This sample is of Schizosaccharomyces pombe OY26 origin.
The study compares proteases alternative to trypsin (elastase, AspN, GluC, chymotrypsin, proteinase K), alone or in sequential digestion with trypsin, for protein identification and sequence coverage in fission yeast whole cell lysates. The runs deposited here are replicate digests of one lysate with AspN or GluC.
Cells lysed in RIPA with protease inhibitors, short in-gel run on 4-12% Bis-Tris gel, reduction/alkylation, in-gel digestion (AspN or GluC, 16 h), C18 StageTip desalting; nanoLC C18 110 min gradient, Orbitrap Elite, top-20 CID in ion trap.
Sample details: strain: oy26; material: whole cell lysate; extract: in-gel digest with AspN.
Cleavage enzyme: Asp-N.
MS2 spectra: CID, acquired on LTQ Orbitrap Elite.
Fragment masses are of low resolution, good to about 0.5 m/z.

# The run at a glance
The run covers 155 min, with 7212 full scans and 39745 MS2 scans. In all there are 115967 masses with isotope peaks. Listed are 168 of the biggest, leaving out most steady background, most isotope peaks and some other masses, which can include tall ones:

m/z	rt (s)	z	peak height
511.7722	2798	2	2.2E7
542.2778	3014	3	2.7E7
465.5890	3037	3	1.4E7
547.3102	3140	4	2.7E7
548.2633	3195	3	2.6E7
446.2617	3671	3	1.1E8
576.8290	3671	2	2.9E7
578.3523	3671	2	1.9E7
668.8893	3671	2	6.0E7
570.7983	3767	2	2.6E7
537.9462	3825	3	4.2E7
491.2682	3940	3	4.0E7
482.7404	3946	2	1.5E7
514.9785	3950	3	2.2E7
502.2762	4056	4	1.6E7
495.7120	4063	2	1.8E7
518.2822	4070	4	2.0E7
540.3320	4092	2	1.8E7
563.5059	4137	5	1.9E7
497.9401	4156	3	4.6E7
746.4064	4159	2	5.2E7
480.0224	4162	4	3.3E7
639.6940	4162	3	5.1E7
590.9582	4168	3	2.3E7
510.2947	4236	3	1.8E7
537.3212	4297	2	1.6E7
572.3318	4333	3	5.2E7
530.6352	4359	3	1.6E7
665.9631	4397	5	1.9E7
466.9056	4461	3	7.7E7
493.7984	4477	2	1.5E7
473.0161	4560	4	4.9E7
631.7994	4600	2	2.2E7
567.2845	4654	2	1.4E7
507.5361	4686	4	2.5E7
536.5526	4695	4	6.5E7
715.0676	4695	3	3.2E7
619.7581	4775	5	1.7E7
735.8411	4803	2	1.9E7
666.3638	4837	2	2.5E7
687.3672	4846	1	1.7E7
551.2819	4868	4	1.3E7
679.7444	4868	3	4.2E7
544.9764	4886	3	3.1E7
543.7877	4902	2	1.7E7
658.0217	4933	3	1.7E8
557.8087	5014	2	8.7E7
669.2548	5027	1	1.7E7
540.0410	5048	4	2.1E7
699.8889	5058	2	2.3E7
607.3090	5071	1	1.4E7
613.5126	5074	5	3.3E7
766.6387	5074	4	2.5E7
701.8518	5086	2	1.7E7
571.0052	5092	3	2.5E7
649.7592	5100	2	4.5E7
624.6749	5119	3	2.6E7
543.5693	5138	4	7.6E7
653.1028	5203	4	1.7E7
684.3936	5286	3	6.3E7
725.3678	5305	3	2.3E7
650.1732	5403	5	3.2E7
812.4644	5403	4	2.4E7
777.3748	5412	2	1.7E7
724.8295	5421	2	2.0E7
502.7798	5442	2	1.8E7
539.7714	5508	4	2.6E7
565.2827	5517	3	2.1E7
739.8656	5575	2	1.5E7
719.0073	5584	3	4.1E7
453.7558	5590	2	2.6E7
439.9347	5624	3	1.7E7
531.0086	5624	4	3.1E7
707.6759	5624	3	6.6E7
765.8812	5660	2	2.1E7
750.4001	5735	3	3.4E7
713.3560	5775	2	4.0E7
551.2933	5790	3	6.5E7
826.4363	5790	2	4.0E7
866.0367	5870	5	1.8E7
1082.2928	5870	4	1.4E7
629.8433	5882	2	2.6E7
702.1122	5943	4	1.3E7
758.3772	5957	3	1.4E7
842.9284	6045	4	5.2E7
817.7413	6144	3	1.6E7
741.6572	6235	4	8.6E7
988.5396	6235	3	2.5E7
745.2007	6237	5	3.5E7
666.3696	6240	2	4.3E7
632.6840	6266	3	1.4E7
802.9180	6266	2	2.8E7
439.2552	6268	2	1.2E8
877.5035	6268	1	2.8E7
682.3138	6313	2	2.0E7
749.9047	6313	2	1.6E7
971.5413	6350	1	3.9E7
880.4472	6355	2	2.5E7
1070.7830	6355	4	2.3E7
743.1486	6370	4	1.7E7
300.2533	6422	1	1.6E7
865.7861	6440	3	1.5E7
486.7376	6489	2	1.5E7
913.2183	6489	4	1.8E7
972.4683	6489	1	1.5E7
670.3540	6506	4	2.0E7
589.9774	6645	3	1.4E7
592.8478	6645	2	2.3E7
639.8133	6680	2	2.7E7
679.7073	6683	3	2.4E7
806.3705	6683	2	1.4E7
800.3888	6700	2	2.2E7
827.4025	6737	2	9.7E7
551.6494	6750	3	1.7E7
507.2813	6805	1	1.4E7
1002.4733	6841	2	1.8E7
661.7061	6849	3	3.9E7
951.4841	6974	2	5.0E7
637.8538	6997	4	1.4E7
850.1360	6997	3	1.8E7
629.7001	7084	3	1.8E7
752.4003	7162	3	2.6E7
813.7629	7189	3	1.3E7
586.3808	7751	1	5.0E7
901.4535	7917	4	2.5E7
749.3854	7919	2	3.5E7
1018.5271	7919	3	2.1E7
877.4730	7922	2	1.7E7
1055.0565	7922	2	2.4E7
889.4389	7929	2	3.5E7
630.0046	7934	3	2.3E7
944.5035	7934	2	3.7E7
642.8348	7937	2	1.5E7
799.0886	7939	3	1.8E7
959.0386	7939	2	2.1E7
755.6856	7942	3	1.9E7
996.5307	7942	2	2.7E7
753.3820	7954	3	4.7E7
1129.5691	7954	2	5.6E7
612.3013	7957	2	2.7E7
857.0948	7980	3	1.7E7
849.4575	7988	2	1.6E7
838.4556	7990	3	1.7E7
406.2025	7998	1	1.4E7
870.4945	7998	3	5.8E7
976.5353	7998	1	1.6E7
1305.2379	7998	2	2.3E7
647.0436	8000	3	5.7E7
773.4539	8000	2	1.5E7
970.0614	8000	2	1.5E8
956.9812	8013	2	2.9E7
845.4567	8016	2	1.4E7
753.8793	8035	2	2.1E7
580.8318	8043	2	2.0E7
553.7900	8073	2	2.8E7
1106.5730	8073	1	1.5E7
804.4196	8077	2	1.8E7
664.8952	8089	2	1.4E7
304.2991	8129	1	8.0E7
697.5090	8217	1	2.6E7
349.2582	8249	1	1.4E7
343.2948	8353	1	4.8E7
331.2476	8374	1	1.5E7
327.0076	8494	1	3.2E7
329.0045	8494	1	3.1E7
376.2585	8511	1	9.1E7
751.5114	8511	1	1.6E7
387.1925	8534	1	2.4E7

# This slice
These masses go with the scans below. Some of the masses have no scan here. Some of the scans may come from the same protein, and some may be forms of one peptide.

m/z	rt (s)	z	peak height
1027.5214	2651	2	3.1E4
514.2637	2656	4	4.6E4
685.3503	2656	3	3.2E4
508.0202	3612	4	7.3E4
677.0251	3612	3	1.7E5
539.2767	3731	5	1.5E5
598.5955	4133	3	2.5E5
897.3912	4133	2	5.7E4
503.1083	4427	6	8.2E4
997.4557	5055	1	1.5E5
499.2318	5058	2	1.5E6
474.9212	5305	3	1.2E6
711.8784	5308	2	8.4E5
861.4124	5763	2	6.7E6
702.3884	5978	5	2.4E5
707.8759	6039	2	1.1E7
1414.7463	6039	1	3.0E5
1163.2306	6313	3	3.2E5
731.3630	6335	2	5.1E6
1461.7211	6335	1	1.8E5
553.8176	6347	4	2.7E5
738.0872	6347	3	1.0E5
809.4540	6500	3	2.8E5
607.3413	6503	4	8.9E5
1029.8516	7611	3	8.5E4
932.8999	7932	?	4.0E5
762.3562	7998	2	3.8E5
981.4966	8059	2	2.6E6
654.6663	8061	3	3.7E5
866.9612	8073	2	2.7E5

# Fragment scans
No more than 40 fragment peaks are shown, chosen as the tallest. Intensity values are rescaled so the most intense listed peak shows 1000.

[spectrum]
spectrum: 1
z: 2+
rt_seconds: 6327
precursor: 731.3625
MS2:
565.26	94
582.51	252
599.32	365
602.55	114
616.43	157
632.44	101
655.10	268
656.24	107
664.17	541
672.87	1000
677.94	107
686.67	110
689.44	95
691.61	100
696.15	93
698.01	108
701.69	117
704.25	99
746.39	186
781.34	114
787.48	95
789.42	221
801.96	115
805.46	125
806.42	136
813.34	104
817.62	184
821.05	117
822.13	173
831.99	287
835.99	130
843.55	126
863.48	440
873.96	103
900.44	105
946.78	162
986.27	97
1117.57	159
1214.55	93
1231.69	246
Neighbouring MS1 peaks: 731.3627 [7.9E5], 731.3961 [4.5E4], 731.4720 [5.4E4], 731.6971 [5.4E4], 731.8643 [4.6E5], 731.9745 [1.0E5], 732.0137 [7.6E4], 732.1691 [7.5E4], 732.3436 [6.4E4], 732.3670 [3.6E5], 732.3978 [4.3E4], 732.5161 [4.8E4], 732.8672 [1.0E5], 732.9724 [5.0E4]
Peak assignments:
mz,ion
632.44,y6
806.42,y8
863.48,y9
599.32,b6
1117.57,b12
1231.69,b13
789.42,y8-NH3
813.34,b9-NH3
900.44,b10-NH3
1214.55,b13-NH3
Assignment: DAANNLGSSSSLNLV
Confidence in the match: 90%
Source protein: Lysophospholipase 1 (plb1, P78854)

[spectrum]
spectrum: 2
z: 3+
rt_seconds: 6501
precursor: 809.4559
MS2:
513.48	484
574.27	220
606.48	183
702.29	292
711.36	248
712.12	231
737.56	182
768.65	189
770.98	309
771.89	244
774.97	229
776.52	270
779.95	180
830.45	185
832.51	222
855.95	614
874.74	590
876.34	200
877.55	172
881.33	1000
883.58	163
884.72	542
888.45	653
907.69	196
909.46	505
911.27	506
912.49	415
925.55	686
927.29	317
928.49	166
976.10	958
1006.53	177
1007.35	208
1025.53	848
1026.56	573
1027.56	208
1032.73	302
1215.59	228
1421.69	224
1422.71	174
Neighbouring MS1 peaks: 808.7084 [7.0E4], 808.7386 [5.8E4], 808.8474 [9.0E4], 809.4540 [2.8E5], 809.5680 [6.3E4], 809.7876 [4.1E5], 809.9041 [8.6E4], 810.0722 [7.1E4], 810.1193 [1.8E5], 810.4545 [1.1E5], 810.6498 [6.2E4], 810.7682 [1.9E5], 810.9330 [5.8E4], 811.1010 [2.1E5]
Peak assignments:
mz,ion
574.27,y5
702.29,y6
1025.53,y9
513.48,y9++
606.48,y10++
1421.69,y12
711.36,y12++
737.56,y19+++
1215.59,b11
927.29,b16++
1026.56,y9 iso1
1422.71,y12 iso1
Assignment: DTFLTGEKIPLWPLLQKGRDV
Confidence in the match: 90%
Source protein: Lysophospholipase 1 (plb1, P78854)

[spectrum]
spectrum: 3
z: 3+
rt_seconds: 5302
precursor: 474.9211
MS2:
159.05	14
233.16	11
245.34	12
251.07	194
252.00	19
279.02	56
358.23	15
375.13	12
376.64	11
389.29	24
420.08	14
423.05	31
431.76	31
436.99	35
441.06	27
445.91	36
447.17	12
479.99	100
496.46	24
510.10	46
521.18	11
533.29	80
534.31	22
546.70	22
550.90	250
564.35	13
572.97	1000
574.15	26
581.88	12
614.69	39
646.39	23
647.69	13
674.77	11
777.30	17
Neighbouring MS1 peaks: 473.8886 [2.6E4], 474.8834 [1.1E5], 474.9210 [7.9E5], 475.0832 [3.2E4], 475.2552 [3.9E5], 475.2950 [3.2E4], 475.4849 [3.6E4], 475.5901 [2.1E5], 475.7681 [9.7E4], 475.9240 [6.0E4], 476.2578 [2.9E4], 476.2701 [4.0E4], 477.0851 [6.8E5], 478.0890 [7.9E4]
Peak assignments:
mz,ion
533.29,y5
646.39,y6
479.99,y9++
572.97,y10++
279.02,b2
777.30,b6
389.29,b6++
445.91,b7++
251.07,a2
534.31,y5 iso1
Assignment: DYWGRVISRTLG
Confidence in the match: 99%
Source protein: Lysophospholipase 1 (plb1, P78854)

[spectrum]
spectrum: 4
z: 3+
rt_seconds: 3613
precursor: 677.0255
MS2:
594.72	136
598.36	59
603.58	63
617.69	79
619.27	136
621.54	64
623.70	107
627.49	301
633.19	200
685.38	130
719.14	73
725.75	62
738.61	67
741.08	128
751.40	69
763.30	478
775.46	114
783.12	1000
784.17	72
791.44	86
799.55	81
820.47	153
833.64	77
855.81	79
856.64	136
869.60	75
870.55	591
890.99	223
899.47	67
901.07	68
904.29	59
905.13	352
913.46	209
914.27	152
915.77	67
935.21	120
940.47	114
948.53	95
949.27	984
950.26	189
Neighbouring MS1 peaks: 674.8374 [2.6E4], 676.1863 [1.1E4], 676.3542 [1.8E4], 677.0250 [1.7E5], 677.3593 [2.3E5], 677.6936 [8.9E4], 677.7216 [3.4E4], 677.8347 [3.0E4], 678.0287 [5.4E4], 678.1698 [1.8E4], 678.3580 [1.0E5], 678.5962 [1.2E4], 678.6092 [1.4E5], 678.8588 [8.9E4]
Peak assignments:
mz,ion
763.30,b12++
820.47,b13++
913.46,b15++
949.27,b16++
Assignment: DEMLQNRRKQLLNVSAN
Confidence in the match: 90%
Source protein: Presequence protease, mitochondrial (cym1, O42908)

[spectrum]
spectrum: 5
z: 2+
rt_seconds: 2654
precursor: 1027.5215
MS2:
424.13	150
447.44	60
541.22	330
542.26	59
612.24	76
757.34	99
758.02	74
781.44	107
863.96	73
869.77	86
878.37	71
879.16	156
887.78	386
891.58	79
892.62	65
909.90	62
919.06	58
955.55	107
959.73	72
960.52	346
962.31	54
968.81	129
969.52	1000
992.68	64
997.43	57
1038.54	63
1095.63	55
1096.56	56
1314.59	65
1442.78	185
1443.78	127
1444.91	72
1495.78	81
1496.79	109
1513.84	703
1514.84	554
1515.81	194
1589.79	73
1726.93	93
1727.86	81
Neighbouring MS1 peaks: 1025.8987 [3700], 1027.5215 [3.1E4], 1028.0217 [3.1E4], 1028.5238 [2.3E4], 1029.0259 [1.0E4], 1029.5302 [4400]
Peak assignments:
mz,ion
541.22,y4
612.24,y5
959.73,y8
1589.79,y14
1726.93,y15
863.96,y15++
781.44,b7
1038.54,b9
1095.63,b10
1442.78,b13
1513.84,b14
887.78,b16++
919.06,y16-H2O++
447.44,b4-H2O
891.58,b8-H2O
1495.78,b14-H2O
1496.79,b14-NH3
757.34,y6-H2O or b14++
542.26,y4 iso1
1443.78,b13 iso1
1514.84,b14 iso1
1727.86,y15 iso1
Assignment: AKKHSTKQEGPSYAPYYV
Confidence in the match: 99%
Source protein: Lysophospholipase 1 (plb1, P78854)

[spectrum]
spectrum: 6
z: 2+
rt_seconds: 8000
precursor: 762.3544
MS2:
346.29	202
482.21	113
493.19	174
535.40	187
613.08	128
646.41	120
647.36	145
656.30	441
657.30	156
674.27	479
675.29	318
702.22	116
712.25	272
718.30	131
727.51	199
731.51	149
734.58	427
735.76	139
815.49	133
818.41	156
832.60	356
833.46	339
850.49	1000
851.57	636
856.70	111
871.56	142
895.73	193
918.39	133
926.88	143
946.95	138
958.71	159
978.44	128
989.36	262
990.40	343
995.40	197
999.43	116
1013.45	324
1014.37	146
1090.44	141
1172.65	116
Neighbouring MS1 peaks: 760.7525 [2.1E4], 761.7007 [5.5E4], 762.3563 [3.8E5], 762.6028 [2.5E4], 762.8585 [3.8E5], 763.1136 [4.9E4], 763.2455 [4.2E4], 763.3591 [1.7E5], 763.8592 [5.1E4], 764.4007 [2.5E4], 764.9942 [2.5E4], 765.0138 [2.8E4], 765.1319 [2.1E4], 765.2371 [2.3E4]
Peak assignments:
mz,ion
535.40,y5
850.49,y8
1013.45,y9
674.27,b5
918.39,b7
989.36,b8
1090.44,b9
995.40,y9-H2O
346.29,b3-H2O
493.19,b4-H2O
656.30,b5-H2O
646.41,a5
657.30,b5-H2O iso1
851.57,y8 iso1
1014.37,y9 iso1
Assignment: DFTFYPFATVNTT
Confidence in the match: 90%
Source protein: Presequence protease, mitochondrial (cym1, O42908)

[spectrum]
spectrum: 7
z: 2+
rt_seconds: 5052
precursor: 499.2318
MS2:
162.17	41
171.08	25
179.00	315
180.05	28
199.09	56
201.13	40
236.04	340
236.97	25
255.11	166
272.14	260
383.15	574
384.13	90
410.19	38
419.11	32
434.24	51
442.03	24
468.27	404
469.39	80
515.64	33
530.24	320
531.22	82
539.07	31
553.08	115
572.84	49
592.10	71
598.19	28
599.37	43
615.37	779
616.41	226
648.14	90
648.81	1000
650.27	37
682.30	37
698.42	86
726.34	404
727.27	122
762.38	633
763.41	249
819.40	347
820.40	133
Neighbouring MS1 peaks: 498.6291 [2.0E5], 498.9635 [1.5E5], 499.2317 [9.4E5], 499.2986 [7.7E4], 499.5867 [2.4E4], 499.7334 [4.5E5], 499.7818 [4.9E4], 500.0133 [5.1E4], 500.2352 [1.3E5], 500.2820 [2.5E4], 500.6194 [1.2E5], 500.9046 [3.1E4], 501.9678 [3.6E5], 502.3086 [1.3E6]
Peak assignments:
mz,ion
179.00,y1
236.04,y2
383.15,y3
530.24,y4
726.34,y6
272.14,b2
468.27,b4
615.37,b5
762.38,b6
819.40,b7
410.19,b7++
255.11,b2-NH3
384.13,y3 iso1
469.39,b4 iso1
531.22,y4 iso1
616.41,b5 iso1
727.27,y6 iso1
763.41,b6 iso1
820.40,b7 iso1
Assignment: DRPVFFGC[+57.0215]
Confidence in the match: 99%
Source protein: Lysophospholipase 1 (plb1, P78854)

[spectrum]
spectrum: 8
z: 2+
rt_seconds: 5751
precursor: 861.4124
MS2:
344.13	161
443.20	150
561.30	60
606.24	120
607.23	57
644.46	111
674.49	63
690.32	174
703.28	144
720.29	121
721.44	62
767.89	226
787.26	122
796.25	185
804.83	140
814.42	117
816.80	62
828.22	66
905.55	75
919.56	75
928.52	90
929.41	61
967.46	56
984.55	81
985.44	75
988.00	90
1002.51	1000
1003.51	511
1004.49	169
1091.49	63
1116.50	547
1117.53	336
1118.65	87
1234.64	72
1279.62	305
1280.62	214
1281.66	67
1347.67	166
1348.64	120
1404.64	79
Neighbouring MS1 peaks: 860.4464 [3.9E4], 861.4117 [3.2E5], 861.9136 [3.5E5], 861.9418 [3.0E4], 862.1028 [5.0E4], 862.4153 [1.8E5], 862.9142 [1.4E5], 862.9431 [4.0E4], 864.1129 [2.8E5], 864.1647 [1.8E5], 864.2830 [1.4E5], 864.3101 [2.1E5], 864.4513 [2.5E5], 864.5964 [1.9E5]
Peak assignments:
mz,ion
644.46,y6
905.55,y8
1002.51,y9
1116.50,y10
1279.62,y11
690.32,y12++
344.13,b3
443.20,b4
606.24,b5
720.29,b6
1234.64,b10
1347.67,b11
674.49,b11++
1404.64,b12
984.55,y9-H2O
703.28,b6-NH3
607.23,b5 iso1
721.44,b6 iso1
1003.51,y9 iso1
1117.53,y10 iso1
1280.62,y11 iso1
1348.64,b11 iso1
Assignment: DDIVYNPTC[+57.0215]RLGEGI
Confidence in the match: 99%
Source protein: Lysophospholipase 1 (plb1, P78854)

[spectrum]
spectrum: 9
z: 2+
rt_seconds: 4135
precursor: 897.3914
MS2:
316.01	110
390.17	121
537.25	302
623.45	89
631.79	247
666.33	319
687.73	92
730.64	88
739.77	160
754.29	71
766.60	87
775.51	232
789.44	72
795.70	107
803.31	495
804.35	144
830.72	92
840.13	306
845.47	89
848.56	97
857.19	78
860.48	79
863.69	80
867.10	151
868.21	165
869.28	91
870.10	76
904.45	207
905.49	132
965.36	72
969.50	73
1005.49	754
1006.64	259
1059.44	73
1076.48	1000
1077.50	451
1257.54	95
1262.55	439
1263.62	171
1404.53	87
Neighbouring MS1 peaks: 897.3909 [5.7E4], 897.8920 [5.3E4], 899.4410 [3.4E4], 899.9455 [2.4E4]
Peak assignments:
mz,ion
390.17,y3
537.25,y4
666.33,y5
803.31,y6
904.45,y7
1005.49,y8
1076.48,y9
1262.55,y10
631.79,y10++
739.77,y12++
775.51,y13++
840.13,y14++
316.01,b3
789.44,b7
1257.54,b11
1404.53,b12
1059.44,y9-NH3
804.35,y6 iso1
905.49,y7 iso1
1006.64,y8 iso1
1077.50,y9 iso1
1263.62,y10 iso1
Assignment: DEASEWATTHEFSQR
Confidence in the match: 99%
Source protein: Presequence protease, mitochondrial (cym1, O42908)

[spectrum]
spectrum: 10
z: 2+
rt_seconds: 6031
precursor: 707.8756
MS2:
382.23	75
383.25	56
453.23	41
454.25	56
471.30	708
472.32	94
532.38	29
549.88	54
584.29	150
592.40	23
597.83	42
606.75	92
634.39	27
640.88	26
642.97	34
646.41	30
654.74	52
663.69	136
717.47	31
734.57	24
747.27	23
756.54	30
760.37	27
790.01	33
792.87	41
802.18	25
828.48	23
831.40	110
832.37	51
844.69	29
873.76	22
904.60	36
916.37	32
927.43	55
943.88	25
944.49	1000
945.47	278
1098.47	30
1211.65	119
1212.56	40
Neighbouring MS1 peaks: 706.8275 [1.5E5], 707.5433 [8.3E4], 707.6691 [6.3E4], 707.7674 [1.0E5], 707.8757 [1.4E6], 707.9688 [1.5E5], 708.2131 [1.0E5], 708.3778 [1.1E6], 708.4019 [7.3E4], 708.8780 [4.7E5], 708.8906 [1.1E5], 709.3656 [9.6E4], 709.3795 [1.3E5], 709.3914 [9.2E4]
Peak assignments:
mz,ion
471.30,y5
584.29,y6
532.38,b4
646.41,b5
717.47,b6
831.40,b7
944.49,b8
1098.47,b10
1211.65,b11
606.75,b11++
663.69,b12++
453.23,y5-H2O
454.25,y5-NH3
927.43,b8-NH3
472.32,y5 iso1
832.37,b7 iso1
945.47,b8 iso1
1212.56,b11 iso1
Assignment: DFLRNANLPGLNA
Confidence in the match: 99%
Source protein: Lysophospholipase 1 (plb1, P78854)

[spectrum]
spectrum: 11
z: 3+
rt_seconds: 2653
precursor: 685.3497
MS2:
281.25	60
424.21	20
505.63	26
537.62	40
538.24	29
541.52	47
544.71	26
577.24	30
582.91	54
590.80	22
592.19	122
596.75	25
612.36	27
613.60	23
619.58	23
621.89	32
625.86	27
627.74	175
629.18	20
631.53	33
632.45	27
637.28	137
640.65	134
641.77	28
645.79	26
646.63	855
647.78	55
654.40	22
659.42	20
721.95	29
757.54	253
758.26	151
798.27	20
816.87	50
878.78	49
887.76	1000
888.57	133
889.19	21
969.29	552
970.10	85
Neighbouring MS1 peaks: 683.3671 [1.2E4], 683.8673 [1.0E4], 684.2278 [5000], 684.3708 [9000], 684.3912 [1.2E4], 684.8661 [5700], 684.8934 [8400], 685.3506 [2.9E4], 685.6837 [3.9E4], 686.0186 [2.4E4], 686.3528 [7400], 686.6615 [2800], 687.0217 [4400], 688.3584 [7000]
The same neutral mass as scan 5, in a different charge state and at about the same time. Shared peaks include that scan's b16++, y4 and y5.
Peak assignments:
mz,ion
281.25,y2
541.52,y4
612.36,y5
640.65,b12++
721.95,b13++
757.54,b14++
887.76,b16++
592.19,b16+++
969.29,b17++
646.63,b17+++
Assignment: AKKHSTKQEGPSYAPYYV
Confidence in the match: 90%
Source protein: Lysophospholipase 1 (plb1, P78854)

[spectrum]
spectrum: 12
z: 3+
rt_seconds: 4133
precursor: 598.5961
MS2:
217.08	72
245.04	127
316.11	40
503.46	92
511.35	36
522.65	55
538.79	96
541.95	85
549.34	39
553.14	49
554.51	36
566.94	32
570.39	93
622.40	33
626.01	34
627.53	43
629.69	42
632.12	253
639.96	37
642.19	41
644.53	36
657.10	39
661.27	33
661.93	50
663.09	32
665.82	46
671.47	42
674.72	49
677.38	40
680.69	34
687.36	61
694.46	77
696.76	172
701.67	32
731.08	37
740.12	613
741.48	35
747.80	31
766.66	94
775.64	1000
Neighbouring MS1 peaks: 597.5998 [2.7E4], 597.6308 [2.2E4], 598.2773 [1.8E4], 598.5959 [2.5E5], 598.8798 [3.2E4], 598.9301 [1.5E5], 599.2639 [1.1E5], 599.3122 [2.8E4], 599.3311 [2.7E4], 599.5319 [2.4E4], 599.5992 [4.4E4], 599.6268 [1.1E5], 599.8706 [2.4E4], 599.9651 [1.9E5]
The same neutral mass as scan 9, at another charge and at about the same time. Shared peaks include that scan's b3, y10++, y12++ and y13++.
Peak assignments:
mz,ion
503.46,y8++
538.79,y9++
632.12,y10++
696.76,y11++
740.12,y12++
775.64,y13++
245.04,b2
316.11,b3
217.08,a2
766.66,y13-H2O++ or y13-NH3++
Assignment: DEASEWATTHEFSQR
Confidence in the match: 99%
Source protein: Presequence protease, mitochondrial (cym1, O42908)

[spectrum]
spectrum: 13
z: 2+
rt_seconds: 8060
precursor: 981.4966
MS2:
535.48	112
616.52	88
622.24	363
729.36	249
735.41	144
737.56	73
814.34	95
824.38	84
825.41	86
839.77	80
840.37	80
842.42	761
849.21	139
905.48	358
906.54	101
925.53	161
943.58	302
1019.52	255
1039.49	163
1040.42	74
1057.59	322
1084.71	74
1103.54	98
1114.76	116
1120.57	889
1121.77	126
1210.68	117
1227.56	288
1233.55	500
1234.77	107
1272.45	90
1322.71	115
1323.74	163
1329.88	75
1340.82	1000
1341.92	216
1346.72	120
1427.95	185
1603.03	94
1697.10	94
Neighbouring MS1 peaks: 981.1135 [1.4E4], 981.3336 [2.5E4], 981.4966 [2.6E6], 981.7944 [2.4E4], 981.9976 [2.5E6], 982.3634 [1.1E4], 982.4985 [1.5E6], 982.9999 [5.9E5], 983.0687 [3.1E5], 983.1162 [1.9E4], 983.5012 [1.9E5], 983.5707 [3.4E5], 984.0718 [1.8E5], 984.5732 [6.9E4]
Peak assignments:
mz,ion
622.24,y6
735.41,y7
905.48,y9
1019.52,y10
1120.57,y11
1233.55,y12
1346.72,y13
1603.03,y15
729.36,b6
842.42,b7
943.58,b8
1057.59,b9
1227.56,b11
1340.82,b12
1103.54,y11-NH3
1329.88,y13-NH3
824.38,b7-H2O
825.41,b7-NH3
925.53,b8-H2O
1039.49,b9-H2O
1210.68,b11-NH3
1322.71,b12-H2O
1323.74,b12-NH3
906.54,y9 iso1
1040.42,b9-H2O iso1
1341.92,b12 iso1
Assignment: DMIQQLLTNGLISSTVDN
Confidence in the match: 99%
Source protein: Lysophospholipase 1 (plb1, P78854)

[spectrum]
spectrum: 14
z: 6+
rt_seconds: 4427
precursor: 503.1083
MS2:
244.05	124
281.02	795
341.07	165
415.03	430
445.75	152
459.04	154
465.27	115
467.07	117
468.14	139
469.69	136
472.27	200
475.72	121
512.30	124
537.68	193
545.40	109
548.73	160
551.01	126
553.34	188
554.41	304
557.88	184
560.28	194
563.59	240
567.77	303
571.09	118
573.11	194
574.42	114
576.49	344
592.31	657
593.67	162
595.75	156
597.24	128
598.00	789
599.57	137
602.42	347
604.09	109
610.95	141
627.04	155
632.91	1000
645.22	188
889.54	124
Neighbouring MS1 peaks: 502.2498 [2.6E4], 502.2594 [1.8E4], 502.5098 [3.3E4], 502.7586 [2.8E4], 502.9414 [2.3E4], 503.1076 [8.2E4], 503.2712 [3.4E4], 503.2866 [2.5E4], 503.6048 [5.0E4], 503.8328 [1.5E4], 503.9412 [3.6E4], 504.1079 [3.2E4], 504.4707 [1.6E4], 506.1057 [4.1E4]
Peak assignments:
mz,ion
889.54,y8
560.28,b6
281.02,b6++ or y5++
Assignment: SSKSGLFLPLSSVITSYNENTNLSLKTI
Confidence in the match: 60%
Source protein: Probable dolichyl-diphosphooligosaccharide--protein glycosyltransferase subunit ost2 (ost2, O14238), if the peptide is right

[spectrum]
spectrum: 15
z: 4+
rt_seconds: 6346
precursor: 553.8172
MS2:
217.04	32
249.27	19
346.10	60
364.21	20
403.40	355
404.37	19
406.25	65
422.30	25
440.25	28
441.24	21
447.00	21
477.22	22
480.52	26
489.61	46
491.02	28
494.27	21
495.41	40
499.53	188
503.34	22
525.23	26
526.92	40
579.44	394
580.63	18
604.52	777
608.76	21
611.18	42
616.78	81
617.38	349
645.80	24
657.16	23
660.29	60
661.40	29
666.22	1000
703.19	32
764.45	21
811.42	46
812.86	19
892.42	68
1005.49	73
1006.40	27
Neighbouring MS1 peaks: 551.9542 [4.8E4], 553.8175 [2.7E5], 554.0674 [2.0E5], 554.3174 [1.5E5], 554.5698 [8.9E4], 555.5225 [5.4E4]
Against scan 2, this peptide measures about 214.11 Da lighter. Shifted by that mass, divided by the ion's charge: scan 2's y9 to 811.42 (y7 here), y9++ to 406.25 (y7++ here), y10++ to 499.53 (y8++ here), y12++ to 604.52 (y10++ here), y19+++ to 666.22 (y17+++ here).
Peak assignments:
mz,ion
811.42,y7
406.25,y7++
499.53,y8++
604.52,y10++
403.40,y10+++
579.44,y15+++
666.22,y17+++
217.04,b2
364.21,b3
477.22,b4
764.45,b7
892.42,b8
1005.49,b9
503.34,b9++
346.10,b3-H2O
617.38,y16+++ or b6-H2O
1006.40,b9 iso1
Assignment: DTFLTGEKIPLWPLLQKGR
Confidence in the match: 99%
Source protein: Lysophospholipase 1 (plb1, P78854)

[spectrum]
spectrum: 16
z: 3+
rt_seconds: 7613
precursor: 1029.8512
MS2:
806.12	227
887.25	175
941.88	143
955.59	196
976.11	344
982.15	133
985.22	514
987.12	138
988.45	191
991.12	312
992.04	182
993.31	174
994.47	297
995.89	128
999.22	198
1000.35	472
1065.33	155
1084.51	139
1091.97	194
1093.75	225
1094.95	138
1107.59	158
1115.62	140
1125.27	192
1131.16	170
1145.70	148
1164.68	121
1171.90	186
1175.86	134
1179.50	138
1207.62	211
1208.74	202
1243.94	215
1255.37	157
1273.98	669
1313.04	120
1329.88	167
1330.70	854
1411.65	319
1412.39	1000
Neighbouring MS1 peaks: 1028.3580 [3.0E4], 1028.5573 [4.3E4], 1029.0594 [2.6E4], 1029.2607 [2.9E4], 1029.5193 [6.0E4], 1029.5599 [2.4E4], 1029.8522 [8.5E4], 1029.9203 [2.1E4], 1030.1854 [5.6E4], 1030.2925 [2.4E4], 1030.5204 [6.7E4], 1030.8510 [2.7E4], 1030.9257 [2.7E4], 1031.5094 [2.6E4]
Peak assignments:
mz,ion
993.31,y18++
955.59,b9
1115.62,b21++
1179.50,b22++
1273.98,b24++
1411.65,b26++
1084.51,b10-H2O
999.22,b19-H2O++
Assignment: DIDEAKLAVFQGIDSPVSESQKGMLYFV via the M+1 peak
Confidence in the match: 80%
Source protein: Presequence protease, mitochondrial (cym1, O42908), if the peptide is right

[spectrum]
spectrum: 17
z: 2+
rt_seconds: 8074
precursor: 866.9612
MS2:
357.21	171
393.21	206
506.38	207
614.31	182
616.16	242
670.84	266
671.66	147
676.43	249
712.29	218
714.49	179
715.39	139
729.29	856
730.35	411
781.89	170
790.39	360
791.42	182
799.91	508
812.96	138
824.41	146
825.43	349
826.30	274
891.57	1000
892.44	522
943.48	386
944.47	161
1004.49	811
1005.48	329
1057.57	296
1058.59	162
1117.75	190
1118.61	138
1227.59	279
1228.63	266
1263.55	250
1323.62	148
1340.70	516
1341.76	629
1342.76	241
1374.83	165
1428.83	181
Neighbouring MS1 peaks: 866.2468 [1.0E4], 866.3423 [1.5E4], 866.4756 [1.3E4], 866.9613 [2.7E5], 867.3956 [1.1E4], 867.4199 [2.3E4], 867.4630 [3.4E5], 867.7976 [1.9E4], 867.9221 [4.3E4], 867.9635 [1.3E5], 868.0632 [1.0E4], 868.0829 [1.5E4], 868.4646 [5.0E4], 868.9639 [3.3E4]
Against scan 13, this peptide measures about 229.07 Da lighter. Shared peaks include scan 13's b6, b8, b9, b11 and b12. Moved by the same mass: that scan's y6 to 393.21 (y4 here), y7 to 506.38 (y5 here), y9 to 676.43 (y7 here), y10 to 790.39 (y8 here), y11 to 891.57 (y9 here).
Peak assignments:
mz,ion
393.21,y4
506.38,y5
676.43,y7
790.39,y8
891.57,y9
1004.49,y10
1117.75,y11
616.16,b5
729.29,b6
943.48,b8
1057.57,b9
1227.59,b11
1340.70,b12
712.29,b6-NH3
824.41,b7-H2O
825.43,b7-NH3
1323.62,b12-NH3
730.35,b6 iso1
791.42,y8 iso1
892.44,y9 iso1
944.47,b8 iso1
1005.48,y10 iso1
1058.59,b9 iso1
1118.61,y11 iso1
1228.63,b11 iso1
Assignment: DMIQQLLTNGLISSTV
Confidence in the match: 90%
Source protein: Lysophospholipase 1 (plb1, P78854)

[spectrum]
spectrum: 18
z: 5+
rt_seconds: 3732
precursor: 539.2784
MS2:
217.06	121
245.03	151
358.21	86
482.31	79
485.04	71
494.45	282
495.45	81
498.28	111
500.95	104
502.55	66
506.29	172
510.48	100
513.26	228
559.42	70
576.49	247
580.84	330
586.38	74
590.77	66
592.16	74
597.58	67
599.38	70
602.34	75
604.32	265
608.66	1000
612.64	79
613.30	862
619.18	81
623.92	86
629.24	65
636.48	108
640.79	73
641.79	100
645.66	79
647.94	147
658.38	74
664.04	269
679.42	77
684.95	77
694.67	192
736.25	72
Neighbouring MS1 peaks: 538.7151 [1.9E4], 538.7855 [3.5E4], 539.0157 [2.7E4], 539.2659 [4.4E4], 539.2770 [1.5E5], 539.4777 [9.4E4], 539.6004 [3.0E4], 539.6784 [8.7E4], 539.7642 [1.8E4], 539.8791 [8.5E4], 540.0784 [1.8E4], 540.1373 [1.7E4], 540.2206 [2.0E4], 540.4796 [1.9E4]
Peak assignments:
mz,ion
494.45,y4
664.04,y17+++
245.03,b2
217.06,a2
641.79,b11++ or y11++
495.45,y4 iso1
Assignment: DEENSESKLIHEKPFLNSTPHKL
Confidence in the match: 60%
Alternatives: ITTKALASC[+57.0215]PC[+57.0215]NKGVC[+57.0215]MDVIDLLL [5%]
Source protein: Pre-mRNA-splicing factor prp12 (prp12, Q9UTT2), if the peptide is right

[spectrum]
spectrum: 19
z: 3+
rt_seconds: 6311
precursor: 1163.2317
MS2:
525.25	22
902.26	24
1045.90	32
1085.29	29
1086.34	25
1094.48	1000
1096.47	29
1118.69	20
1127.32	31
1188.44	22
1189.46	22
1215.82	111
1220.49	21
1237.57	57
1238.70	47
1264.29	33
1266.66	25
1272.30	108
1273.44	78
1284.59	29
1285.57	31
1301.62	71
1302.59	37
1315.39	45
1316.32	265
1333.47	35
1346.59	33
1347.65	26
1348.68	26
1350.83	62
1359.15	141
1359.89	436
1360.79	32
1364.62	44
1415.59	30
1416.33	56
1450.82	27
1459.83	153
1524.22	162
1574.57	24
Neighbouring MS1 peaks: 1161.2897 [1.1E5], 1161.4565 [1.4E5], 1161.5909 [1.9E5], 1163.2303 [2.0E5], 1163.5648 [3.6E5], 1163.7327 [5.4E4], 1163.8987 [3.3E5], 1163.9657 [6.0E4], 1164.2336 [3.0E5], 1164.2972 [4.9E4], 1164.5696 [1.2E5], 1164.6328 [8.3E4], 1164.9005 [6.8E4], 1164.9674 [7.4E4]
Peak assignments:
mz,ion
902.26,y16++
1094.48,y20++
1272.30,y23++
1359.15,y25++
1415.59,y26++
1524.22,y28++
1188.44,b11
1301.62,b12
1284.59,b12-NH3
1346.59,b25-H2O++
1302.59,b12 iso1
Assignment: DNIVESLSSNEIPSAESEYLSTRSTITNTAMK
Confidence in the match: 90%
Source protein: Lysophospholipase 1 (plb1, P78854)

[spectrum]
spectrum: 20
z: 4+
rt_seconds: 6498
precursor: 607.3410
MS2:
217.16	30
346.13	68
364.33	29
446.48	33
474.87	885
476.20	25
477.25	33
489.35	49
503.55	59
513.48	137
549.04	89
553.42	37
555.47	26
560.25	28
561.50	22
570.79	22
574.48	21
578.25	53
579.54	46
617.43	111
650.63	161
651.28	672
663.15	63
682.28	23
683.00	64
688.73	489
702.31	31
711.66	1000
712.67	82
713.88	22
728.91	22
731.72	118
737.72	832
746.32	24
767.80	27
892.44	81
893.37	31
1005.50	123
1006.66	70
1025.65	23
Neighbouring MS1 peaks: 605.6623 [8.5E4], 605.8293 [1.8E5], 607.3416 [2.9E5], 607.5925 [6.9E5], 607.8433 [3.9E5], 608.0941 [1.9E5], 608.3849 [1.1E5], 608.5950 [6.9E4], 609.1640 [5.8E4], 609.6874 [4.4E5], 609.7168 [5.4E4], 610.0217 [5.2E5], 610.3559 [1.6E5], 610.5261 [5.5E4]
The same neutral mass as scan 2, at another charge and at about the same time. Recurring here: that scan's y5, y9, y9++, y12++ and y19+++.
Peak assignments:
mz,ion
574.48,y5
1025.65,y9
513.48,y9++
663.15,y11++
711.66,y12++
474.87,y12+++
650.63,y17+++
688.73,y18+++
737.72,y19+++
217.16,b2
477.25,b4
578.25,b5
892.44,b8
1005.50,b9
549.04,y14-H2O+++
346.13,b3-H2O
560.25,b5-H2O
746.32,b7-H2O
617.43,y16+++ or b6-H2O
893.37,b8 iso1
1006.66,b9 iso1
Assignment: DTFLTGEKIPLWPLLQKGRDV
Confidence in the match: 99%
Source protein: Lysophospholipase 1 (plb1, P78854)

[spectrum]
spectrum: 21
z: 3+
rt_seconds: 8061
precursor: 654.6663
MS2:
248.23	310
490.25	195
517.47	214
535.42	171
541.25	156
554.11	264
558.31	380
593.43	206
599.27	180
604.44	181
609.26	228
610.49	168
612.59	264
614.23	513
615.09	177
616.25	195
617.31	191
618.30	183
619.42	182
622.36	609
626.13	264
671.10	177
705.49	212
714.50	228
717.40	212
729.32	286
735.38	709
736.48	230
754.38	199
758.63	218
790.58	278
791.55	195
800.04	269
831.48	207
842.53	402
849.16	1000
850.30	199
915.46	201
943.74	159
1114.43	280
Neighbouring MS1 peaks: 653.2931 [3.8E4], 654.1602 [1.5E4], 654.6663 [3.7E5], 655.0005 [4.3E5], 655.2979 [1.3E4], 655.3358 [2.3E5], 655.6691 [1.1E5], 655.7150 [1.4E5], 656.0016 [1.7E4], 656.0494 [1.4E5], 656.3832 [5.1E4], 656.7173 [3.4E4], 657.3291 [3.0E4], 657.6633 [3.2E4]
The same neutral mass as scan 13, at another charge and at about the same time. The peaks in common include that scan's b6, b7, b8, y6 and y7.
Peak assignments:
mz,ion
248.23,y2
535.42,y5
622.36,y6
735.38,y7
616.25,b5
729.32,b6
842.53,b7
943.74,b8
1114.43,b10
614.23,b11++
671.10,b12++
714.50,b13++
717.40,y7-H2O
831.48,y8-NH3
599.27,b5-NH3
705.49,b13-H2O++
849.16,b16-H2O++
915.46,b17++ or a8
736.48,y7 iso1
Assignment: DMIQQLLTNGLISSTVDN
Confidence in the match: 99%
Source protein: Lysophospholipase 1 (plb1, P78854)

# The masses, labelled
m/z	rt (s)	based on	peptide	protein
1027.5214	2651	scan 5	AKKHSTKQEGPSYAPYYV	plb1
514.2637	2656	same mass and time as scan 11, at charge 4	AKKHSTKQEGPSYAPYYV	plb1
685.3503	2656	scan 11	AKKHSTKQEGPSYAPYYV	plb1
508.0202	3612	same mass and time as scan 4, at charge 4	DEMLQNRRKQLLNVSAN	cym1
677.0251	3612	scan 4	DEMLQNRRKQLLNVSAN	cym1
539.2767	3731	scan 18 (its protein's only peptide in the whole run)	DEENSESKLIHEKPFLNSTPHKL (uncertain)	prp12, if the peptide is right (rests on one peptide)
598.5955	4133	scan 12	DEASEWATTHEFSQR	cym1
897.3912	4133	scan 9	DEASEWATTHEFSQR	cym1
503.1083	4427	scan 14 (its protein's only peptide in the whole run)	SSKSGLFLPLSSVITSYNENTNLSLKTI (uncertain)	ost2, if the peptide is right (rests on one peptide)
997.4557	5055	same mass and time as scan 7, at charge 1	DRPVFFGC[+57.0215]	plb1
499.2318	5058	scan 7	DRPVFFGC[+57.0215]	plb1
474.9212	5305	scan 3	DYWGRVISRTLG	plb1
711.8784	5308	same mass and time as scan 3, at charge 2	DYWGRVISRTLG	plb1
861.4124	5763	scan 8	DDIVYNPTC[+57.0215]RLGEGI	plb1
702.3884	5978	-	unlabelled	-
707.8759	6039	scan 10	DFLRNANLPGLNA	plb1
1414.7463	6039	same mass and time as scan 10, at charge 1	DFLRNANLPGLNA	plb1
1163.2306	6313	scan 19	DNIVESLSSNEIPSAESEYLSTRSTITNTAMK	plb1
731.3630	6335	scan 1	DAANNLGSSSSLNLV	plb1
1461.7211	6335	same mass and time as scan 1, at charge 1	DAANNLGSSSSLNLV	plb1
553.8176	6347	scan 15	DTFLTGEKIPLWPLLQKGR	plb1
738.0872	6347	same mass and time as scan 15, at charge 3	DTFLTGEKIPLWPLLQKGR	plb1
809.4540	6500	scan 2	DTFLTGEKIPLWPLLQKGRDV	plb1
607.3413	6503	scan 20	DTFLTGEKIPLWPLLQKGRDV	plb1
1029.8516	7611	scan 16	DIDEAKLAVFQGIDSPVSESQKGMLYFV via the M+1 peak (uncertain)	cym1, if the peptide is right
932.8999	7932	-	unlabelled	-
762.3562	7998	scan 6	DFTFYPFATVNTT	cym1
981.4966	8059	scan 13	DMIQQLLTNGLISSTVDN	plb1
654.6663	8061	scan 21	DMIQQLLTNGLISSTVDN	plb1
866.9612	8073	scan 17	DMIQQLLTNGLISSTV	plb1

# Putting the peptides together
- Scans 1, 2, 3, 5, 7, 8, 10, 11, 13, 15, 17, 19, 20 and 21: 11 peptides of Lysophospholipase 1 (plb1, P78854). These scans cover residues 37-54, 59-103, 225-236, 389-424, 483-490, 534-551 and 599-613 of its 613 residues.
- Scans 4, 6, 9 and 12: 3 peptides of Presequence protease, mitochondrial (cym1, O42908). These scans cover residues 129-141, 890-904 and 937-953 of its 992 residues. Scan 16 may belong here too.